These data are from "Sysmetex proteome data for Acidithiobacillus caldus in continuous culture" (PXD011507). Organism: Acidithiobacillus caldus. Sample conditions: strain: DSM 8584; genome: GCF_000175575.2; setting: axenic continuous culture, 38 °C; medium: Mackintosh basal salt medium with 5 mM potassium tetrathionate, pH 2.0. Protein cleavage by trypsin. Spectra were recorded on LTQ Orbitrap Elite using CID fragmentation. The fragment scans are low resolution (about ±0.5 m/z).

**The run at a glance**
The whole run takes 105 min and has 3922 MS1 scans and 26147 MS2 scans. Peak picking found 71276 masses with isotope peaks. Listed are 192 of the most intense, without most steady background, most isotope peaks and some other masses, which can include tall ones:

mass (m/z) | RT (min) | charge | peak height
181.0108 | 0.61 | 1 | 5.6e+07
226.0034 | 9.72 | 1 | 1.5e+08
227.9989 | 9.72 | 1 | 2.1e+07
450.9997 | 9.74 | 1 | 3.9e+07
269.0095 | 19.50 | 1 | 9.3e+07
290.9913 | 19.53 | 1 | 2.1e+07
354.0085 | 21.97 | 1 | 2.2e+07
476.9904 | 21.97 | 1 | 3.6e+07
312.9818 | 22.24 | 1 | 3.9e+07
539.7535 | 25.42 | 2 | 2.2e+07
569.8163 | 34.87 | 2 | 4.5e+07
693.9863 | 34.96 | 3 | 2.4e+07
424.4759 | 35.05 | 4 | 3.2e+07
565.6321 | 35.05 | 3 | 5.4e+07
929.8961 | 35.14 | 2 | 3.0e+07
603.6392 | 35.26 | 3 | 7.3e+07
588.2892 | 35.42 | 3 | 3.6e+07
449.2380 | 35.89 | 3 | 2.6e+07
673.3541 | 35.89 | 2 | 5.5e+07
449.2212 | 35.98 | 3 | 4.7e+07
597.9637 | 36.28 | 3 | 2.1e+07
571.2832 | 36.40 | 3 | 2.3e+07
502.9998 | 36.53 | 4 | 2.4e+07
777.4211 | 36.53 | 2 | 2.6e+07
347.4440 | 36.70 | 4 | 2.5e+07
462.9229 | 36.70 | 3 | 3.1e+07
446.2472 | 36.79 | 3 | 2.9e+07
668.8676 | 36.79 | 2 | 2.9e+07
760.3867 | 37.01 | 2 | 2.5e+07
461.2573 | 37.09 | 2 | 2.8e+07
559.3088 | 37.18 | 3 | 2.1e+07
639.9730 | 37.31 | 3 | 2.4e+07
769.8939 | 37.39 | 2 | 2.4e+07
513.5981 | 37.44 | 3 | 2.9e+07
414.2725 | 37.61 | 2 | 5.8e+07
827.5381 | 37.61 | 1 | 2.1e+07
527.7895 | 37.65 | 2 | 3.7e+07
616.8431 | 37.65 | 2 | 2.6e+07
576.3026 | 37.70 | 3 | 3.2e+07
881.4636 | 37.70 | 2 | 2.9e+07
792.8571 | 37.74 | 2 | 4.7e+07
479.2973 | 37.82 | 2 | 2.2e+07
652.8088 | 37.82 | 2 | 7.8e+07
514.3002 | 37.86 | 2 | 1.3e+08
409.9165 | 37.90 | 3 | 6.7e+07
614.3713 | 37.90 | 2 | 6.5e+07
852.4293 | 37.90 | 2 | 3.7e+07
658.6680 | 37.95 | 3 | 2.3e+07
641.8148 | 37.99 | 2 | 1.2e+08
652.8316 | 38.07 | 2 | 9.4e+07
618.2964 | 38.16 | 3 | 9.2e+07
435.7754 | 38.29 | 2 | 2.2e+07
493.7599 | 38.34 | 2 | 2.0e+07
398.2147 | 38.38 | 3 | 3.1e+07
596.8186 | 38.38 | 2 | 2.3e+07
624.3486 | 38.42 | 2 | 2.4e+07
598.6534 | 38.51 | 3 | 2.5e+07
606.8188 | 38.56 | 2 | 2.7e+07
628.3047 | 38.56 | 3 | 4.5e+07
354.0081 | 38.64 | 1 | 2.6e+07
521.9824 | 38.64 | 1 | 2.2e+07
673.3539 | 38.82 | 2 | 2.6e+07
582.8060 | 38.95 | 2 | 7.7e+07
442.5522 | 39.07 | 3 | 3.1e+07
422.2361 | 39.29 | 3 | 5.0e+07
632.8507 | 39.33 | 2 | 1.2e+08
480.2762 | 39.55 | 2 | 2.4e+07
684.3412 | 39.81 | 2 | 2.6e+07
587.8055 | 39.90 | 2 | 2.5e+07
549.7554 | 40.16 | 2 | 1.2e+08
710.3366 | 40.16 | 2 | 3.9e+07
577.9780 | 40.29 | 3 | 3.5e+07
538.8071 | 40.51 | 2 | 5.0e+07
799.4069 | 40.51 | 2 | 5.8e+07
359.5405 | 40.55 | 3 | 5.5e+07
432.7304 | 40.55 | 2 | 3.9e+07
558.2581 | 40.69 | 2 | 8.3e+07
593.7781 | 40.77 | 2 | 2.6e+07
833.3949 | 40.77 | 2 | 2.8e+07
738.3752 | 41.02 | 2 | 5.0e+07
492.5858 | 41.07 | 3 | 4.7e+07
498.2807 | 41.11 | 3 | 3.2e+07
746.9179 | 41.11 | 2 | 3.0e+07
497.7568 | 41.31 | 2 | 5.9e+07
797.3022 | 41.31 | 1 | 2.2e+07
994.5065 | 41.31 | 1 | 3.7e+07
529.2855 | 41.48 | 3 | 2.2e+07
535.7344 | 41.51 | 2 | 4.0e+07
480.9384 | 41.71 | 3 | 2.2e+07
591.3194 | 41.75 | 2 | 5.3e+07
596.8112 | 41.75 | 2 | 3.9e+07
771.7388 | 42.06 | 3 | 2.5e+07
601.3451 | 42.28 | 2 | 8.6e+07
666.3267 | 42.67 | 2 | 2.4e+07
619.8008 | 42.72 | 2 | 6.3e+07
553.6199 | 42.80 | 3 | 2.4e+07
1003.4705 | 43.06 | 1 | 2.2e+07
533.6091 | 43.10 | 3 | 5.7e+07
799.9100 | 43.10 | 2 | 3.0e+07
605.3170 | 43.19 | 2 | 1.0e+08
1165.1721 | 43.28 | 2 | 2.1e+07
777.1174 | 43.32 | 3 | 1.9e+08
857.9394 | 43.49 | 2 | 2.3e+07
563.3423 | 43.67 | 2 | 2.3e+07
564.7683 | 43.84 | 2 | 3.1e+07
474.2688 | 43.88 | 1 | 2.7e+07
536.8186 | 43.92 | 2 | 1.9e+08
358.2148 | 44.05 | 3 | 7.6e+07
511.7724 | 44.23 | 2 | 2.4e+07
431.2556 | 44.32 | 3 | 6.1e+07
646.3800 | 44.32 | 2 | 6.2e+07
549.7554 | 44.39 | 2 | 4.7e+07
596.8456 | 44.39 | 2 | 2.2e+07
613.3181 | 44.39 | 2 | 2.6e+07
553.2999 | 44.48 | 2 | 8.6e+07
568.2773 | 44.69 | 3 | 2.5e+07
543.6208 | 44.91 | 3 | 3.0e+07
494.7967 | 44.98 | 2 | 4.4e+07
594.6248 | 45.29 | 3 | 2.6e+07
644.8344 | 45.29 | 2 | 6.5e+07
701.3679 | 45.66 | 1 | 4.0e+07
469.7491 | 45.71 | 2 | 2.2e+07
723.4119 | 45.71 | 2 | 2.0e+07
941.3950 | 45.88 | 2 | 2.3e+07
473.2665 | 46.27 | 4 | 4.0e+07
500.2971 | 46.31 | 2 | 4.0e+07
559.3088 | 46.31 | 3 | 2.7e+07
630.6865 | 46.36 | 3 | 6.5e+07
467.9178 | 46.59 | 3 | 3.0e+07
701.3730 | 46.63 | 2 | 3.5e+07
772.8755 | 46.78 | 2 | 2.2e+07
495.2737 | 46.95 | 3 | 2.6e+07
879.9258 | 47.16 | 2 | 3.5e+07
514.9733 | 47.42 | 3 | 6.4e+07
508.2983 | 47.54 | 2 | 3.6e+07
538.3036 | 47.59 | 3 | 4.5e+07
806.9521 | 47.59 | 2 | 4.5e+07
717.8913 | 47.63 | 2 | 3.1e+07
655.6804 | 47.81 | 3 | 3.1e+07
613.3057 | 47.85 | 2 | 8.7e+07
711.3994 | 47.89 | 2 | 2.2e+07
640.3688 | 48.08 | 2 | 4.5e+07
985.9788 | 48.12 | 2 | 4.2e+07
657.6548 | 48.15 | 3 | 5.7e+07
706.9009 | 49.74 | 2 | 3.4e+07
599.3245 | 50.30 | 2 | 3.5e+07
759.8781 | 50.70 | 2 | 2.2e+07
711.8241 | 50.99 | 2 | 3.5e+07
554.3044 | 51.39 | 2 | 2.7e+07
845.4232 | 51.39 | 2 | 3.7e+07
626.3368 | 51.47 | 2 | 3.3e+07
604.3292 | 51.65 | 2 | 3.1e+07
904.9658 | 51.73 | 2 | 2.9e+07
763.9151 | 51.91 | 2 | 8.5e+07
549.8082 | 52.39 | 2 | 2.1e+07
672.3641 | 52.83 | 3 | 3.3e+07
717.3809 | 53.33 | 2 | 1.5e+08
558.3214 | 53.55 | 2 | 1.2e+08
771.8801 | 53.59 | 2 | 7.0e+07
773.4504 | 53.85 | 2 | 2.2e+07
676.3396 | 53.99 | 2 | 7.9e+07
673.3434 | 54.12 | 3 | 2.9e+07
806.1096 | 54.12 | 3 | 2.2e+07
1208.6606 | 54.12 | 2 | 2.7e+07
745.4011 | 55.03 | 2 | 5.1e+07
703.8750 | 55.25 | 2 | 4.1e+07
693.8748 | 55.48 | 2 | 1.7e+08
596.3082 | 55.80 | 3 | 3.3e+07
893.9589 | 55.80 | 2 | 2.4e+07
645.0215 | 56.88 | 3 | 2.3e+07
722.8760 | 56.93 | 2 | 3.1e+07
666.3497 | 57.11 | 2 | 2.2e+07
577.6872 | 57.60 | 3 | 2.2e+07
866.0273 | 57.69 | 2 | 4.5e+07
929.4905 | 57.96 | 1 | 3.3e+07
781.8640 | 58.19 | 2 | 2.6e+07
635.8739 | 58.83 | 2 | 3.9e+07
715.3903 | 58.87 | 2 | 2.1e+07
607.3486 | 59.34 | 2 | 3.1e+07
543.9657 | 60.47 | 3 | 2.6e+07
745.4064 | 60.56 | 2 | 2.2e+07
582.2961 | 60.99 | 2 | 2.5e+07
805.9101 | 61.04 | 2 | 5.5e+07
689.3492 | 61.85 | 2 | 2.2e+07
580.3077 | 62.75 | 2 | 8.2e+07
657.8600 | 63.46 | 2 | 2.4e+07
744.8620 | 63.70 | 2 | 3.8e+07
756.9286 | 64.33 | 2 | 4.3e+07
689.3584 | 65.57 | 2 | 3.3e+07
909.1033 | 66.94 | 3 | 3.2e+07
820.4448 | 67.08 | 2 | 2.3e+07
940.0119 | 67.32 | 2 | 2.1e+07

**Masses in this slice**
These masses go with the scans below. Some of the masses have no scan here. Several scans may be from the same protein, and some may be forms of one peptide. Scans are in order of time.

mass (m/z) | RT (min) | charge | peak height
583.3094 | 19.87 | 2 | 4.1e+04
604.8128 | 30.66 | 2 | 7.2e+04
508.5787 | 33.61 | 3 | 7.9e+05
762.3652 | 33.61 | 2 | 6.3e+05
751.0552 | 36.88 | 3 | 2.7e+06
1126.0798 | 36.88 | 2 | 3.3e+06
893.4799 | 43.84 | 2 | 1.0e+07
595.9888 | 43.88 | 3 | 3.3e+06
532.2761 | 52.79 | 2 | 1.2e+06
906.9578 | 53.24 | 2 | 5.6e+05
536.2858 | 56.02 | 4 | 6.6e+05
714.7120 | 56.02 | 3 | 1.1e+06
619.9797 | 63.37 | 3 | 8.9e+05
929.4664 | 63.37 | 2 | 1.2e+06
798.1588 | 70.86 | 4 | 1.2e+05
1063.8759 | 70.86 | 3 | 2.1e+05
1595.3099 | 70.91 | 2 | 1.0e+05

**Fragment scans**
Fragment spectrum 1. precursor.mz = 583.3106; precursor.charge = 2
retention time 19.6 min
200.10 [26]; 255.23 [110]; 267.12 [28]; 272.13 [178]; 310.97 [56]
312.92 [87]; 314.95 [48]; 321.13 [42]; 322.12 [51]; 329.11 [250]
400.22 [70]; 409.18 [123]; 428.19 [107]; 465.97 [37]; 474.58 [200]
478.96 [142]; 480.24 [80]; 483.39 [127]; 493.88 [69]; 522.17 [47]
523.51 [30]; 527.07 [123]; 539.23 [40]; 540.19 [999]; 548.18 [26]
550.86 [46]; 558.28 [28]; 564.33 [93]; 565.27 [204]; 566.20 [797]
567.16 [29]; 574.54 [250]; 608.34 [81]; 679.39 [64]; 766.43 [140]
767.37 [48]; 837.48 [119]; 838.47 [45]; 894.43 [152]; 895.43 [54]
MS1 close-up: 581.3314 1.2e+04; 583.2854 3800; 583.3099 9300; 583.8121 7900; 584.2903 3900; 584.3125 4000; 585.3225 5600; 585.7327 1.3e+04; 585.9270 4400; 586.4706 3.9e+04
Fragment assignments: 272.13 (y2); 409.18 (y3); 480.24 (y4); 608.34 (y5); 679.39 (y6); 766.43 (y7); 837.48 (y8); 483.39 (y9(2+)); 527.07 (y10(2+)); 329.11 (b3); 400.22 (b4); 558.28 (b6); 894.43 (b9); 255.23 (y2-NH3); 540.19 (b6-H2O); 574.54 (prec-H2O(2+)); 767.37 (y7 isotope); 838.47 (y8 isotope); 895.43 (b9 isotope)
Ranking:
1. LSQASAQAHPR (prob. 99%)

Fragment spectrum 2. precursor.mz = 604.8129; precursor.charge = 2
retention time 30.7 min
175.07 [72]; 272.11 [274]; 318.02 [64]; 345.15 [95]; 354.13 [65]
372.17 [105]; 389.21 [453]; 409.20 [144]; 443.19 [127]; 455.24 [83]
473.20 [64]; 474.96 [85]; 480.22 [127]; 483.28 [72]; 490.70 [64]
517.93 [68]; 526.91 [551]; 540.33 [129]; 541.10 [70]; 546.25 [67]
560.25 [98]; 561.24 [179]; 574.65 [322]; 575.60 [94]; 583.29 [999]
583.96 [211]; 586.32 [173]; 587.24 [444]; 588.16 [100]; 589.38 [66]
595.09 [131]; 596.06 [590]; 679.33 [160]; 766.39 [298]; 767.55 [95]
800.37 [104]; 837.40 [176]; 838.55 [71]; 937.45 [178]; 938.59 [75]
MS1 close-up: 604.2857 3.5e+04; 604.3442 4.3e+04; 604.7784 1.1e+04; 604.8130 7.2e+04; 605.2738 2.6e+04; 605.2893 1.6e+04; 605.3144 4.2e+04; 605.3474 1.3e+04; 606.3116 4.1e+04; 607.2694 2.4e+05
Against scan 1, this peptide measures about 43.00 Da heavier. Recurring here: scan 1's y2, y3, y4, y6, y7, y8, y9(2+) and y10(2+). Shifted by that mass: that scan's b3 to 372.17, b4 to 443.19, b9 to 937.45.
Fragment assignments: 175.07 (y1); 272.11 (y2); 409.20 (y3); 480.22 (y4); 679.33 (y6); 766.39 (y7); 837.40 (y8); 483.28 (y9(2+)); 526.91 (y10(2+)); 372.17 (b3); 443.19 (b4); 800.37 (b8); 937.45 (b9); 354.13 (b3-H2O); 583.29 (b6-H2O); 596.06 (prec-H2O(2+)); 767.55 (y7 isotope); 838.55 (y8 isotope); 938.59 (b9 isotope)
Ranking:
1. (carb)-LSQASAQAHPR (prob. 90%)

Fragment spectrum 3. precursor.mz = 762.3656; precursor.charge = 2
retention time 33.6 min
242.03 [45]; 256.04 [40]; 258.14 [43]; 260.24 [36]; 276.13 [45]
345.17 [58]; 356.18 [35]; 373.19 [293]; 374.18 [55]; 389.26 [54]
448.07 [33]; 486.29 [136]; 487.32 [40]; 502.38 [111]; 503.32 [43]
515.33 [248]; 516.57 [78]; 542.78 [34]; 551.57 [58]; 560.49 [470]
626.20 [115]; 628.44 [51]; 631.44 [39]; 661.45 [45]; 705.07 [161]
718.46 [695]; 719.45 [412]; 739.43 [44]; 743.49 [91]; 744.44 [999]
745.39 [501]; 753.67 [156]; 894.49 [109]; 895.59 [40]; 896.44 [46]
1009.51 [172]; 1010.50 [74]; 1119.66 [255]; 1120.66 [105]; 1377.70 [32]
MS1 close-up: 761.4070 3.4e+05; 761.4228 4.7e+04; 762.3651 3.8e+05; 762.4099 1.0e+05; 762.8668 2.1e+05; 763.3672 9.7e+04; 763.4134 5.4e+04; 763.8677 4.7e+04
Fragment assignments: 276.13 (y2); 515.33 (y5); 628.44 (y6); 894.49 (y8); 448.07 (y8(2+)); 1119.66 (y10); 560.49 (y10(2+)); 626.20 (y11(2+)); 661.45 (y12(2+)); 705.07 (y13(2+)); 502.38 (b5); 896.44 (b8); 1009.51 (b9); 1377.70 (b13); 258.14 (y2-H2O); 256.04 (b3-H2O); 753.67 (prec-H2O(2+)); 503.32 (b5 isotope); 895.59 (y8 isotope); 1010.50 (b9 isotope); 1120.66 (y10 isotope)
Ranking:
1. DSAMPQHEIPAAEK (prob. 99%)

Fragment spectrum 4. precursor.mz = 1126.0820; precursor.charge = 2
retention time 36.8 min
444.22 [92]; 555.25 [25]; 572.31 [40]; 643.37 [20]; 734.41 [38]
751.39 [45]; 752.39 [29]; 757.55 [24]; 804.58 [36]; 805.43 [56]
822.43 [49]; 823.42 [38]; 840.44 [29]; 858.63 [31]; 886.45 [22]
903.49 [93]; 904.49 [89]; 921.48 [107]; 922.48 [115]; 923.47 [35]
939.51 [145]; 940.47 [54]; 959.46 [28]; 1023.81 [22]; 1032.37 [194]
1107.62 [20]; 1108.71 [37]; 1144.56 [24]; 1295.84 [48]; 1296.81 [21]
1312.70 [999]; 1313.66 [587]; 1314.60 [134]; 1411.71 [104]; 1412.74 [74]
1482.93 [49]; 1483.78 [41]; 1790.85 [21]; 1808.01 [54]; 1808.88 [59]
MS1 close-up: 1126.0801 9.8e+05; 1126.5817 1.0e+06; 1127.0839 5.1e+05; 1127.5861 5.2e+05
Fragment assignments: 444.22 (y4); 572.31 (y6); 643.37 (y7); 757.55 (y8); 858.63 (y9); 959.46 (y10); 1144.56 (y12); 1312.70 (y14); 1411.71 (y15); 1032.37 (y22(2+)); 939.51 (b10); 1107.62 (b12); 1808.01 (b20); 555.25 (y6-NH3); 751.39 (b8-H2O); 822.43 (b9-H2O); 921.48 (b10-H2O); 922.48 (b10-NH3); 1790.85 (b20-NH3); 923.47 (b10-NH3 isotope); 940.47 (b10 isotope); 1313.66 (y14 isotope); 1412.74 (y15 isotope); 1808.88 (b20 isotope)
Ranking:
1. STPVAANQAVPANATTNAGAPATR (prob. 99%)

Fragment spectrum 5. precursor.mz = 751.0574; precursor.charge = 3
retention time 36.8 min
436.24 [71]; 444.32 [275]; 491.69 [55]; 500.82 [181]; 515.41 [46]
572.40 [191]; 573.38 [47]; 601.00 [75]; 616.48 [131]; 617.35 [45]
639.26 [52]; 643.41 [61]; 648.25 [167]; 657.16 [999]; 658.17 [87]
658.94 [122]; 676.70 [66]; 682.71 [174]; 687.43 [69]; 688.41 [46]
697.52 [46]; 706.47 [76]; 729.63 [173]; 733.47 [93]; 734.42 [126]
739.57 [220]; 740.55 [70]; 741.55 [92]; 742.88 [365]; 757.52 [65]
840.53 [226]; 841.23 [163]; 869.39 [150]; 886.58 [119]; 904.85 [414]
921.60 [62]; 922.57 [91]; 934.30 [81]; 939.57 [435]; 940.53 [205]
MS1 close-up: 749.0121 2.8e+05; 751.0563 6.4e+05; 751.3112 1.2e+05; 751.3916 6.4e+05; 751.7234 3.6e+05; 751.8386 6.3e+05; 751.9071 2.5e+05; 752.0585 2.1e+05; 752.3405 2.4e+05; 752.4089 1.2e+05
The same neutral mass as scan 4, in a different charge state and at about the same time. The peaks in common include scan 4's b10, y4, y6, y7 and y8.
Fragment assignments: 444.32 (y4); 515.41 (y5); 572.40 (y6); 643.41 (y7); 757.52 (y8); 657.16 (y14(2+)); 706.47 (y15(2+)); 934.30 (y20(2+)); 939.57 (b10); 869.39 (b19(2+)); 904.85 (b20(2+)); 921.60 (b10-H2O); 922.57 (b10-NH3); 840.53 (b9 or b18(2+)); 573.38 (y6 isotope); 940.53 (b10 isotope)
Ranking:
1. STPVAANQAVPANATTNAGAPATR (prob. 90%)

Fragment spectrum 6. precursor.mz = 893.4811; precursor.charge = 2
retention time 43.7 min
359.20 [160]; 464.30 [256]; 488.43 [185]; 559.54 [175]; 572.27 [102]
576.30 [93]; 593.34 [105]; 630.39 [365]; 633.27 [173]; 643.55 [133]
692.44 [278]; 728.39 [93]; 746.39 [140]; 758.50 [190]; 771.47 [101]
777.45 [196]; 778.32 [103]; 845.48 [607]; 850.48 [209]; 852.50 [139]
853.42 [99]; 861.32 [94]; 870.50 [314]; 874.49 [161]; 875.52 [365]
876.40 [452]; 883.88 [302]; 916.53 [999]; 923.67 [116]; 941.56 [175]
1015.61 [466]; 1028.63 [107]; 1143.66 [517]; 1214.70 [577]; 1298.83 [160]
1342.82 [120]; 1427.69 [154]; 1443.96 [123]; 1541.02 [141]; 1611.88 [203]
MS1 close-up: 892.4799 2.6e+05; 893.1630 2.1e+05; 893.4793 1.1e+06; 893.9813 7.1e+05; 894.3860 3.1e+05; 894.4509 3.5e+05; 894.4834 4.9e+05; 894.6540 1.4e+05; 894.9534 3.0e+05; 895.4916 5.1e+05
Fragment assignments: 359.20 (y3); 488.43 (y4); 559.54 (y5); 630.39 (y6); 758.50 (y7); 845.48 (y8); 916.53 (y9); 1015.61 (y10); 1143.66 (y11); 1214.70 (y12); 1342.82 (y13); 1443.96 (y14); 572.27 (b5); 643.55 (b6); 771.47 (b7); 870.50 (b8); 941.56 (b9); 1028.63 (b10); 1298.83 (b13); 1427.69 (b14); 1611.88 (b16); 777.45 (y15-H2O(2+)); 852.50 (b8-H2O)
Ranking:
1. LTQTQAQVASQAAELAR (prob. 99%)

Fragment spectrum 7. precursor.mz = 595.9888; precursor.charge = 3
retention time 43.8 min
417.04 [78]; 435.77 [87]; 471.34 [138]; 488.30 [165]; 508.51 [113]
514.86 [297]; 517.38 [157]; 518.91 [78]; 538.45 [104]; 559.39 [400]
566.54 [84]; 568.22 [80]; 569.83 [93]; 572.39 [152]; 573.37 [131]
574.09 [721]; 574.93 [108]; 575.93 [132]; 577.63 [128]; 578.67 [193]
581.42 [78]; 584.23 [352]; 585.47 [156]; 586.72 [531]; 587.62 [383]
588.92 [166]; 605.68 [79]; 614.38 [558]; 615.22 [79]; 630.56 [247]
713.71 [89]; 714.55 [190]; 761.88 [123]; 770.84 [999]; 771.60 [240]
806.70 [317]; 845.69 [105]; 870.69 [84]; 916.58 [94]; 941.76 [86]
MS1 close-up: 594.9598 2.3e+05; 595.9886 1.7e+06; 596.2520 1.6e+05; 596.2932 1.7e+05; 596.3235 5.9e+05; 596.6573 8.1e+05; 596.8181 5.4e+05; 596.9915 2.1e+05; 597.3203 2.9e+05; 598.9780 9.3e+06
Same neutral mass as scan 6, in a different charge state and at about the same time. Shared peaks include scan 6's b8, b9, y4, y5, y6, y8 and y9.
Fragment assignments: 488.30 (y4); 559.39 (y5); 630.56 (y6); 845.69 (y8); 916.58 (y9); 508.51 (y10(2+)); 870.69 (b8); 435.77 (b8(2+)); 941.76 (b9); 514.86 (b10(2+)); 614.38 (b12(2+)); 714.55 (b14(2+)); 770.84 (b15(2+)); 806.70 (b16(2+)); 605.68 (b12-H2O(2+)); 471.34 (b9(2+) or y4-NH3); 572.39 (b5 or y11(2+))
Ranking:
1. LTQTQAQVASQAAELAR (prob. 90%)

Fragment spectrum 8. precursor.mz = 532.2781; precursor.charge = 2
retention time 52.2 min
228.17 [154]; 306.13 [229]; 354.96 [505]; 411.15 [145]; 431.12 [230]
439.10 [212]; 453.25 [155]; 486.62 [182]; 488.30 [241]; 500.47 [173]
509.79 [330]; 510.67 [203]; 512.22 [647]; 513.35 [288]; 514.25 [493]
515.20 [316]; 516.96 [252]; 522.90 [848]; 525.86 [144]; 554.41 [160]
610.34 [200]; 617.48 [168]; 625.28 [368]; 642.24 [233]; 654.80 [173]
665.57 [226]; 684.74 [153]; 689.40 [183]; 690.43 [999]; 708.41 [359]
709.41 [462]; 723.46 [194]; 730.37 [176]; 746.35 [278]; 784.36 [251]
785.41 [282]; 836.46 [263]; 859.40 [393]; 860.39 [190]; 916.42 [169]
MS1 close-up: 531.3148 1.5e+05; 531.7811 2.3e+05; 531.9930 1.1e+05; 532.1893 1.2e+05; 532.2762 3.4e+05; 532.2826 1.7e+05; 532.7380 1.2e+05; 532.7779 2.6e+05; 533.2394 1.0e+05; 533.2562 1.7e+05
Fragment assignments: 488.30 (y4); 617.48 (y5); 730.37 (y6); 689.40 (b6); 306.13 (a3); 522.90 (prec-H2O(2+))
Ranking:
1. DAFLELAER (prob. 80%)
2. none of these (prob. 20%)

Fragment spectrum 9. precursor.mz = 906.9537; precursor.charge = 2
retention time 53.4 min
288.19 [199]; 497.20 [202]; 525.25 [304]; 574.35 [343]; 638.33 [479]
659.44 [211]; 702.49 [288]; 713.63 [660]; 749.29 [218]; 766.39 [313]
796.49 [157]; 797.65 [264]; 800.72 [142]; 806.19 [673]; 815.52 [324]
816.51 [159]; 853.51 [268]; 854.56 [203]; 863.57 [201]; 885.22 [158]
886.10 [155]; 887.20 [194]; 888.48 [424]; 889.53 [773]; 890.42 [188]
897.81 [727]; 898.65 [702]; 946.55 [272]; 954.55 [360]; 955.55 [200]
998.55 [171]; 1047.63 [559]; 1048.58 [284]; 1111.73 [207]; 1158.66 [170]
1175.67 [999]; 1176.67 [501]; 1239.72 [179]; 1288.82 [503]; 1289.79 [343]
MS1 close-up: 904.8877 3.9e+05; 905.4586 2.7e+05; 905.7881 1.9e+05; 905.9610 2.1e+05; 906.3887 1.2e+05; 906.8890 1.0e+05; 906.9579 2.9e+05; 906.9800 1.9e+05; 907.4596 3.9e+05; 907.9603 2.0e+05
Fragment assignments: 574.35 (y5); 702.49 (y6); 815.52 (y7); 946.55 (y8); 1047.63 (y9); 1175.67 (y10); 1288.82 (y11); 713.63 (y12(2+)); 806.19 (y14(2+)); 863.57 (y15(2+)); 525.25 (b5); 638.33 (b6); 766.39 (b7); 998.55 (b9); 1239.72 (b11); 1158.66 (y10-NH3); 497.20 (a5); 749.29 (b7-NH3 or y13(2+)); 897.81 (prec-H2O(2+)); 816.51 (y7 isotope); 1048.58 (y9 isotope); 1176.67 (y10 isotope); 1289.79 (y11 isotope)
Ranking:
1. SDNAHLQTMLQALNTR (prob. 90%)

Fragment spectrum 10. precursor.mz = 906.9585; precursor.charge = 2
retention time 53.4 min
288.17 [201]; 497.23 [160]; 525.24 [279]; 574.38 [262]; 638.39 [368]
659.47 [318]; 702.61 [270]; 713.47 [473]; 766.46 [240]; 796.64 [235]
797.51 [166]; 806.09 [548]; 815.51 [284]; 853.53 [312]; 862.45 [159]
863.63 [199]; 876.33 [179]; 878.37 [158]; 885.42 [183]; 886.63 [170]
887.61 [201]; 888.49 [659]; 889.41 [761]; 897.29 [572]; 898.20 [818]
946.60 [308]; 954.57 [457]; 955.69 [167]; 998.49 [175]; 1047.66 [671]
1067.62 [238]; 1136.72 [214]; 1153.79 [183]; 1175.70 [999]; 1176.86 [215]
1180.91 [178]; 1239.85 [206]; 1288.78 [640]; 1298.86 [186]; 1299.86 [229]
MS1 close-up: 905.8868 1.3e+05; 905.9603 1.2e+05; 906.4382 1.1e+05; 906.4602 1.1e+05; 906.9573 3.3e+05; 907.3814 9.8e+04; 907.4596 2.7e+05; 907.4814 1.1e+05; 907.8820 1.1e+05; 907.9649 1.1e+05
Same precursor as scan 9 and at about the same time. The peaks in common include that scan's y7, y8, y9, y10, y11, y12(2+), y14(2+) and y15(2+).
Fragment assignments: 574.38 (y5); 702.61 (y6); 815.51 (y7); 946.60 (y8); 1047.66 (y9); 1175.70 (y10); 1288.78 (y11); 713.47 (y12(2+)); 806.09 (y14(2+)); 863.63 (y15(2+)); 525.24 (b5); 638.39 (b6); 766.46 (b7); 998.49 (b9); 497.23 (a5); 898.20 (prec-H2O(2+)); 1176.86 (y10 isotope)
Ranking:
1. SDNAHLQTMLQALNTR (prob. 99%)

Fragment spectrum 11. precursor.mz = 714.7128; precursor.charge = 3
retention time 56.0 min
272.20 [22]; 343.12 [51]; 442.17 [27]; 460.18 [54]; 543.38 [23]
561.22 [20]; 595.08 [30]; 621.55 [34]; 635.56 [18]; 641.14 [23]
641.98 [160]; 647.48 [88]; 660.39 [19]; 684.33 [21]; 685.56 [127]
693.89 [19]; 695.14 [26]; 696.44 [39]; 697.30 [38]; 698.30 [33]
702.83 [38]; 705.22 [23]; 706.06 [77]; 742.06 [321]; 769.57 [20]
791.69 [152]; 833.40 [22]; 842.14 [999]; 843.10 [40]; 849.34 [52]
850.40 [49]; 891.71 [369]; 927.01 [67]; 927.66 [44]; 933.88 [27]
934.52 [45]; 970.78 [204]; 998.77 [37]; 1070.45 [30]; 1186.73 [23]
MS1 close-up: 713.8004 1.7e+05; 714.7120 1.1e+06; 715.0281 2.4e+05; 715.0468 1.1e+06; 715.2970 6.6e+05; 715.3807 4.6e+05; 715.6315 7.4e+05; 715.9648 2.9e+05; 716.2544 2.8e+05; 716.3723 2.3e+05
Fragment assignments: 621.55 (y10(2+)); 685.56 (y11(2+)); 742.06 (y12(2+)); 791.69 (y13(2+)); 842.14 (y14(2+)); 891.71 (y15(2+)); 927.01 (y16(2+)); 970.78 (y17(2+)); 647.48 (y17(3+)); 460.18 (b5); 561.22 (b6); 660.39 (b7); 998.77 (b18(2+)); 343.12 (b4-H2O)
Ranking:
1. SDSAVTVLQEALEENPRRK (prob. 99%)

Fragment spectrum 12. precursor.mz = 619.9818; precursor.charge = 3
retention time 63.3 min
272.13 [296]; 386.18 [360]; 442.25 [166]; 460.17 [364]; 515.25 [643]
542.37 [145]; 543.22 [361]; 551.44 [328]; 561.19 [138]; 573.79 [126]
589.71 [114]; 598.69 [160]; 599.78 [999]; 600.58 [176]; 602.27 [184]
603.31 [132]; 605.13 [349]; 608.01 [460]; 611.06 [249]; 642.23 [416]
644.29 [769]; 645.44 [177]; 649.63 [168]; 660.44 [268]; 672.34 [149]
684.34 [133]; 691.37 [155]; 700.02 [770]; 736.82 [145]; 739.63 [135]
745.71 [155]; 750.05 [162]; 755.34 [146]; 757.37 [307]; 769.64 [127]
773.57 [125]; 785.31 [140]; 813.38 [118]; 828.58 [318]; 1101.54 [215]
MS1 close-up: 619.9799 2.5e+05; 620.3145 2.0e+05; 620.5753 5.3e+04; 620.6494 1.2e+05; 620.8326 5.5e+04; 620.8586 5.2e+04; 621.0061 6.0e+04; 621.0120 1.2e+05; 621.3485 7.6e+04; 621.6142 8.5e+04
Against scan 11, the neutral mass is about 284.19 Da lighter. The peaks in common include that scan's b5, b6 and b7. Shifted by that mass, divided by the ion's charge: scan 11's y11(2+) to 543.22 (y9(2+) here), y12(2+) to 599.78 (y10(2+) here), y13(2+) to 649.63 (y11(2+) here), y14(2+) to 700.02 (y12(2+) here), y17(2+) to 828.58 (y15(2+) here).
Fragment assignments: 272.13 (y2); 386.18 (y3); 515.25 (y4); 644.29 (y5); 757.37 (y6); 543.22 (y9(2+)); 599.78 (y10(2+)); 649.63 (y11(2+)); 700.02 (y12(2+)); 828.58 (y15(2+)); 460.17 (b5); 561.19 (b6); 660.44 (b7); 1101.54 (b11); 551.44 (b11(2+)); 608.01 (b12(2+)); 672.34 (b13(2+)); 736.82 (b14(2+)); 755.34 (b8-H2O); 542.37 (b11-H2O(2+)); 442.25 (b9-H2O(2+) or b5-H2O); 645.44 (y5 isotope)
Ranking:
1. SDSAVTVLQEALEENPR (prob. 99%)

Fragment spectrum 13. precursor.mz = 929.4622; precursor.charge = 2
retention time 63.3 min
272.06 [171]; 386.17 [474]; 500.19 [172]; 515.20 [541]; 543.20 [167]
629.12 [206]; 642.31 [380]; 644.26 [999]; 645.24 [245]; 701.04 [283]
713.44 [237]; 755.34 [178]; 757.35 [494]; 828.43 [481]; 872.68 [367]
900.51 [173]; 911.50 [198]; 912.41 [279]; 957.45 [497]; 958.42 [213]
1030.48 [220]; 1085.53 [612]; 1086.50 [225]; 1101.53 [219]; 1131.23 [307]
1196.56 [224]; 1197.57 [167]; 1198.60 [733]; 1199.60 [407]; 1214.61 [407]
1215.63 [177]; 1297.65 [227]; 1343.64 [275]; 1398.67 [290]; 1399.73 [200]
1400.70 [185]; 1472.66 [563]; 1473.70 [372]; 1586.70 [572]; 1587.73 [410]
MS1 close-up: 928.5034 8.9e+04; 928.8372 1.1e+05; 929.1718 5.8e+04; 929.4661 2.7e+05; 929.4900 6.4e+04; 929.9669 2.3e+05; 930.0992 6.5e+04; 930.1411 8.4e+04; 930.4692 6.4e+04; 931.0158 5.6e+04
The same neutral mass as scan 12, at another charge and at about the same time. Shared peaks include that scan's b11, y3, y4, y5 and y6.
Fragment assignments: 386.17 (y3); 515.20 (y4); 644.26 (y5); 757.35 (y6); 828.43 (y7); 957.45 (y8); 1085.53 (y9); 1198.60 (y10); 1297.65 (y11); 1398.67 (y12); 1030.48 (b10); 1101.53 (b11); 1214.61 (b12); 1343.64 (b13); 1472.66 (b14); 1586.70 (b15); 543.20 (b6-H2O); 642.31 (b7-H2O); 755.34 (b8-H2O); 1196.56 (b12-H2O); 272.06 (b3-H2O or y2); 645.24 (y5 isotope); 958.42 (y8 isotope); 1086.50 (y9 isotope); 1199.60 (y10 isotope); 1215.63 (b12 isotope); 1399.73 (y12 isotope); 1473.70 (b14 isotope); 1587.73 (b15 isotope)
Ranking:
1. SDSAVTVLQEALEENPR (prob. 90%)

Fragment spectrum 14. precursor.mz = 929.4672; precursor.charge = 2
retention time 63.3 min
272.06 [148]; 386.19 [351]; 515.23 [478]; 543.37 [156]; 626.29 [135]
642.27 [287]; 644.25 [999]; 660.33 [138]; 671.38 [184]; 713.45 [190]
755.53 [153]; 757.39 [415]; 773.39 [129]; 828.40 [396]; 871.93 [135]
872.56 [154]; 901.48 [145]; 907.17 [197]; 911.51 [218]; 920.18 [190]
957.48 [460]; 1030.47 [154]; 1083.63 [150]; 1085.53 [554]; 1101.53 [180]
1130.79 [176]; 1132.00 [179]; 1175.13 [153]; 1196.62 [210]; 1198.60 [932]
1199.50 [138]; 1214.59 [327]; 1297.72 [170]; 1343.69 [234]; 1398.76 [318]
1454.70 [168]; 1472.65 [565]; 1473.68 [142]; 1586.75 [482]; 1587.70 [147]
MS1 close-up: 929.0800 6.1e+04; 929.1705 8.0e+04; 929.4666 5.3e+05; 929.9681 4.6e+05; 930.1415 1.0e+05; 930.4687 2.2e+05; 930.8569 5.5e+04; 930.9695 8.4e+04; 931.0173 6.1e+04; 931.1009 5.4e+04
Same neutral mass as scan 12, at another charge and at about the same time. Shared peaks include scan 12's b7, b11, y3, y4, y5 and y6.
Fragment assignments: 386.19 (y3); 515.23 (y4); 644.25 (y5); 757.39 (y6); 828.40 (y7); 957.48 (y8); 1085.53 (y9); 1198.60 (y10); 1297.72 (y11); 1398.76 (y12); 660.33 (b7); 773.39 (b8); 901.48 (b9); 1030.47 (b10); 1101.53 (b11); 1214.59 (b12); 1343.69 (b13); 1472.65 (b14); 1586.75 (b15); 626.29 (y5-H2O); 272.06 (b3-H2O); 642.27 (b7-H2O); 755.53 (b8-H2O); 1083.63 (b11-H2O); 1196.62 (b12-H2O); 1454.70 (b14-H2O); 543.37 (y9(2+) or b6-H2O); 1199.50 (y10 isotope); 1473.68 (b14 isotope); 1587.70 (b15 isotope)
Ranking:
1. SDSAVTVLQEALEENPR (prob. 99%)

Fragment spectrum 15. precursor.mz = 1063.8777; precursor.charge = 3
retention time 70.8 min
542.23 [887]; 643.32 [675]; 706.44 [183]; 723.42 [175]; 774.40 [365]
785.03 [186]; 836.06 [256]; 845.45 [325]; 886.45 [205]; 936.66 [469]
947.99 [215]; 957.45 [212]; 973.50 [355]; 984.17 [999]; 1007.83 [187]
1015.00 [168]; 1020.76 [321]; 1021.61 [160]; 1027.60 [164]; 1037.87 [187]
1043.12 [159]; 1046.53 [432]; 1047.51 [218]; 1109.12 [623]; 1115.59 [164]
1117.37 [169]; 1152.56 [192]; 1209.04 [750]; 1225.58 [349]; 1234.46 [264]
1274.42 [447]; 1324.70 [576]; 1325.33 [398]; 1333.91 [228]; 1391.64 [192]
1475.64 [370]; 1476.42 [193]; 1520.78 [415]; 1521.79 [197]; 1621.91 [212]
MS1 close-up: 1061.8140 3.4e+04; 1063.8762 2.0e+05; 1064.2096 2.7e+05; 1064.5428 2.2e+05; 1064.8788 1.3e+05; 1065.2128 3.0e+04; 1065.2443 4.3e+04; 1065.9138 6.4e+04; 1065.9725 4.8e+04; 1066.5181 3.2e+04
Fragment assignments: 542.23 (y5); 643.32 (y6); 774.40 (y7); 845.45 (y8); 973.50 (y9); 785.03 (y15(2+)); 1037.87 (y19(2+)); 1117.37 (y21(2+)); 1152.56 (y22(2+)); 1234.46 (y23(2+)); 723.42 (b7); 886.45 (b8); 957.45 (b9); 1115.59 (b11); 1391.64 (b13); 1520.78 (b14); 1621.91 (b15); 1109.12 (b21(2+)); 1209.04 (b23(2+)); 1274.42 (b24(2+)); 1324.70 (b25(2+)); 706.44 (b7-NH3); 947.99 (y18-NH3(2+) or y18-H2O(2+)); 1521.79 (b14 isotope)
Ranking:
1. NGNPNLLYAGTYLETPSLAQVQAMTPAQAR (prob. 90%)

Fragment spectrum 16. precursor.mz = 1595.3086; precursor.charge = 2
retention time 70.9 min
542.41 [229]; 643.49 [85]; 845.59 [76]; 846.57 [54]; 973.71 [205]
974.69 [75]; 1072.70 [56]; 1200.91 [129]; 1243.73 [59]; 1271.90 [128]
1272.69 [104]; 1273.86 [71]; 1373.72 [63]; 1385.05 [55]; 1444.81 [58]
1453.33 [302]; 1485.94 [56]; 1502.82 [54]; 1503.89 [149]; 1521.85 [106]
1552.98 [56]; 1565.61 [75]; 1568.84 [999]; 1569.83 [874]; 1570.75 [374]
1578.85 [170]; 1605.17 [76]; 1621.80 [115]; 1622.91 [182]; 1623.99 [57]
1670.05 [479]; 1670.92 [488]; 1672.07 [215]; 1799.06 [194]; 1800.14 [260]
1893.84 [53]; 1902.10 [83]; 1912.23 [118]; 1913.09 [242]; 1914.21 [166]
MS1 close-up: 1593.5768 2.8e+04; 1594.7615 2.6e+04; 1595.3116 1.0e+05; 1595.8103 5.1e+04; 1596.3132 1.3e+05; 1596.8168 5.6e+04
The same neutral mass as scan 15, at another charge and at about the same time. The peaks in common include that scan's b15, y5, y6, y8 and y9.
Fragment assignments: 542.41 (y5); 643.49 (y6); 845.59 (y8); 973.71 (y9); 1072.70 (y10); 1200.91 (y11); 1271.90 (y12); 1385.05 (y13); 1568.84 (y15); 1670.05 (y16); 1799.06 (y17); 1912.23 (y18); 1621.80 (b15); 1373.72 (b13-H2O); 1502.82 (b14-H2O); 1503.89 (b14-NH3); 1902.10 (b18-NH3); 974.69 (y9 isotope); 1569.83 (y15 isotope); 1670.92 (y16 isotope); 1800.14 (y17 isotope)
Ranking:
1. NGNPNLLYAGTYLETPSLAQVQAMTPAQAR (prob. 90%)

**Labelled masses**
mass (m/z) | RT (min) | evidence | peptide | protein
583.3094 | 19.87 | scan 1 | LSQASAQAHPR | Pilus assembly protein FimV (A0A1E7YR21)
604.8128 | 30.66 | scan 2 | (carb)-LSQASAQAHPR | Pilus assembly protein FimV (A0A1E7YR21)
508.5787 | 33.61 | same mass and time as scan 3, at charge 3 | DSAMPQHEIPAAEK | Pilus assembly protein FimV (A0A1E7YR21)
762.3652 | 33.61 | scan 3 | DSAMPQHEIPAAEK | Pilus assembly protein FimV (A0A1E7YR21)
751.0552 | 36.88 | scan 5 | STPVAANQAVPANATTNAGAPATR | Pilus assembly protein FimV (A0A1E7YR21)
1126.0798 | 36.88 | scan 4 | STPVAANQAVPANATTNAGAPATR | Pilus assembly protein FimV (A0A1E7YR21)
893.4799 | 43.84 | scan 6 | LTQTQAQVASQAAELAR | Pilus assembly protein FimV (A0A1E7YR21)
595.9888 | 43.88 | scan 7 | LTQTQAQVASQAAELAR | Pilus assembly protein FimV (A0A1E7YR21)
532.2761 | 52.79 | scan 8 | DAFLELAER (uncertain) | Pilus assembly protein FimV (A0A1E7YR21), if the peptide is right
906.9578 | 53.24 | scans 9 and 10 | SDNAHLQTMLQALNTR | Pilus assembly protein FimV (A0A1E7YR21)
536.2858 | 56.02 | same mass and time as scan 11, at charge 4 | SDSAVTVLQEALEENPRRK | Pilus assembly protein FimV (A0A1E7YR21)
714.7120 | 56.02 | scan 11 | SDSAVTVLQEALEENPRRK | Pilus assembly protein FimV (A0A1E7YR21)
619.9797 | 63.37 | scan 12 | SDSAVTVLQEALEENPR | Pilus assembly protein FimV (A0A1E7YR21)
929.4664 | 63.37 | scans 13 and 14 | SDSAVTVLQEALEENPR | Pilus assembly protein FimV (A0A1E7YR21)
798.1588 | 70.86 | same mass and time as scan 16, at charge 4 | NGNPNLLYAGTYLETPSLAQVQAMTPAQAR | Pilus assembly protein FimV (A0A1E7YR21)
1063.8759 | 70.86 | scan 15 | NGNPNLLYAGTYLETPSLAQVQAMTPAQAR | Pilus assembly protein FimV (A0A1E7YR21)
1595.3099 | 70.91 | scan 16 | NGNPNLLYAGTYLETPSLAQVQAMTPAQAR | Pilus assembly protein FimV (A0A1E7YR21)

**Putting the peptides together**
- Scans 1, 2, 3, 4, 5, 6, 7, 9, 10, 11, 12, 13, 14, 15 and 16: 8 peptides of Pilus assembly protein FimV (BAE27_00580, A0A1E7YR21). These scans cover residues 211-240, 254-277, 322-365, 547-565 and 695-708 of its 819 residues. Scan 8 may belong here too.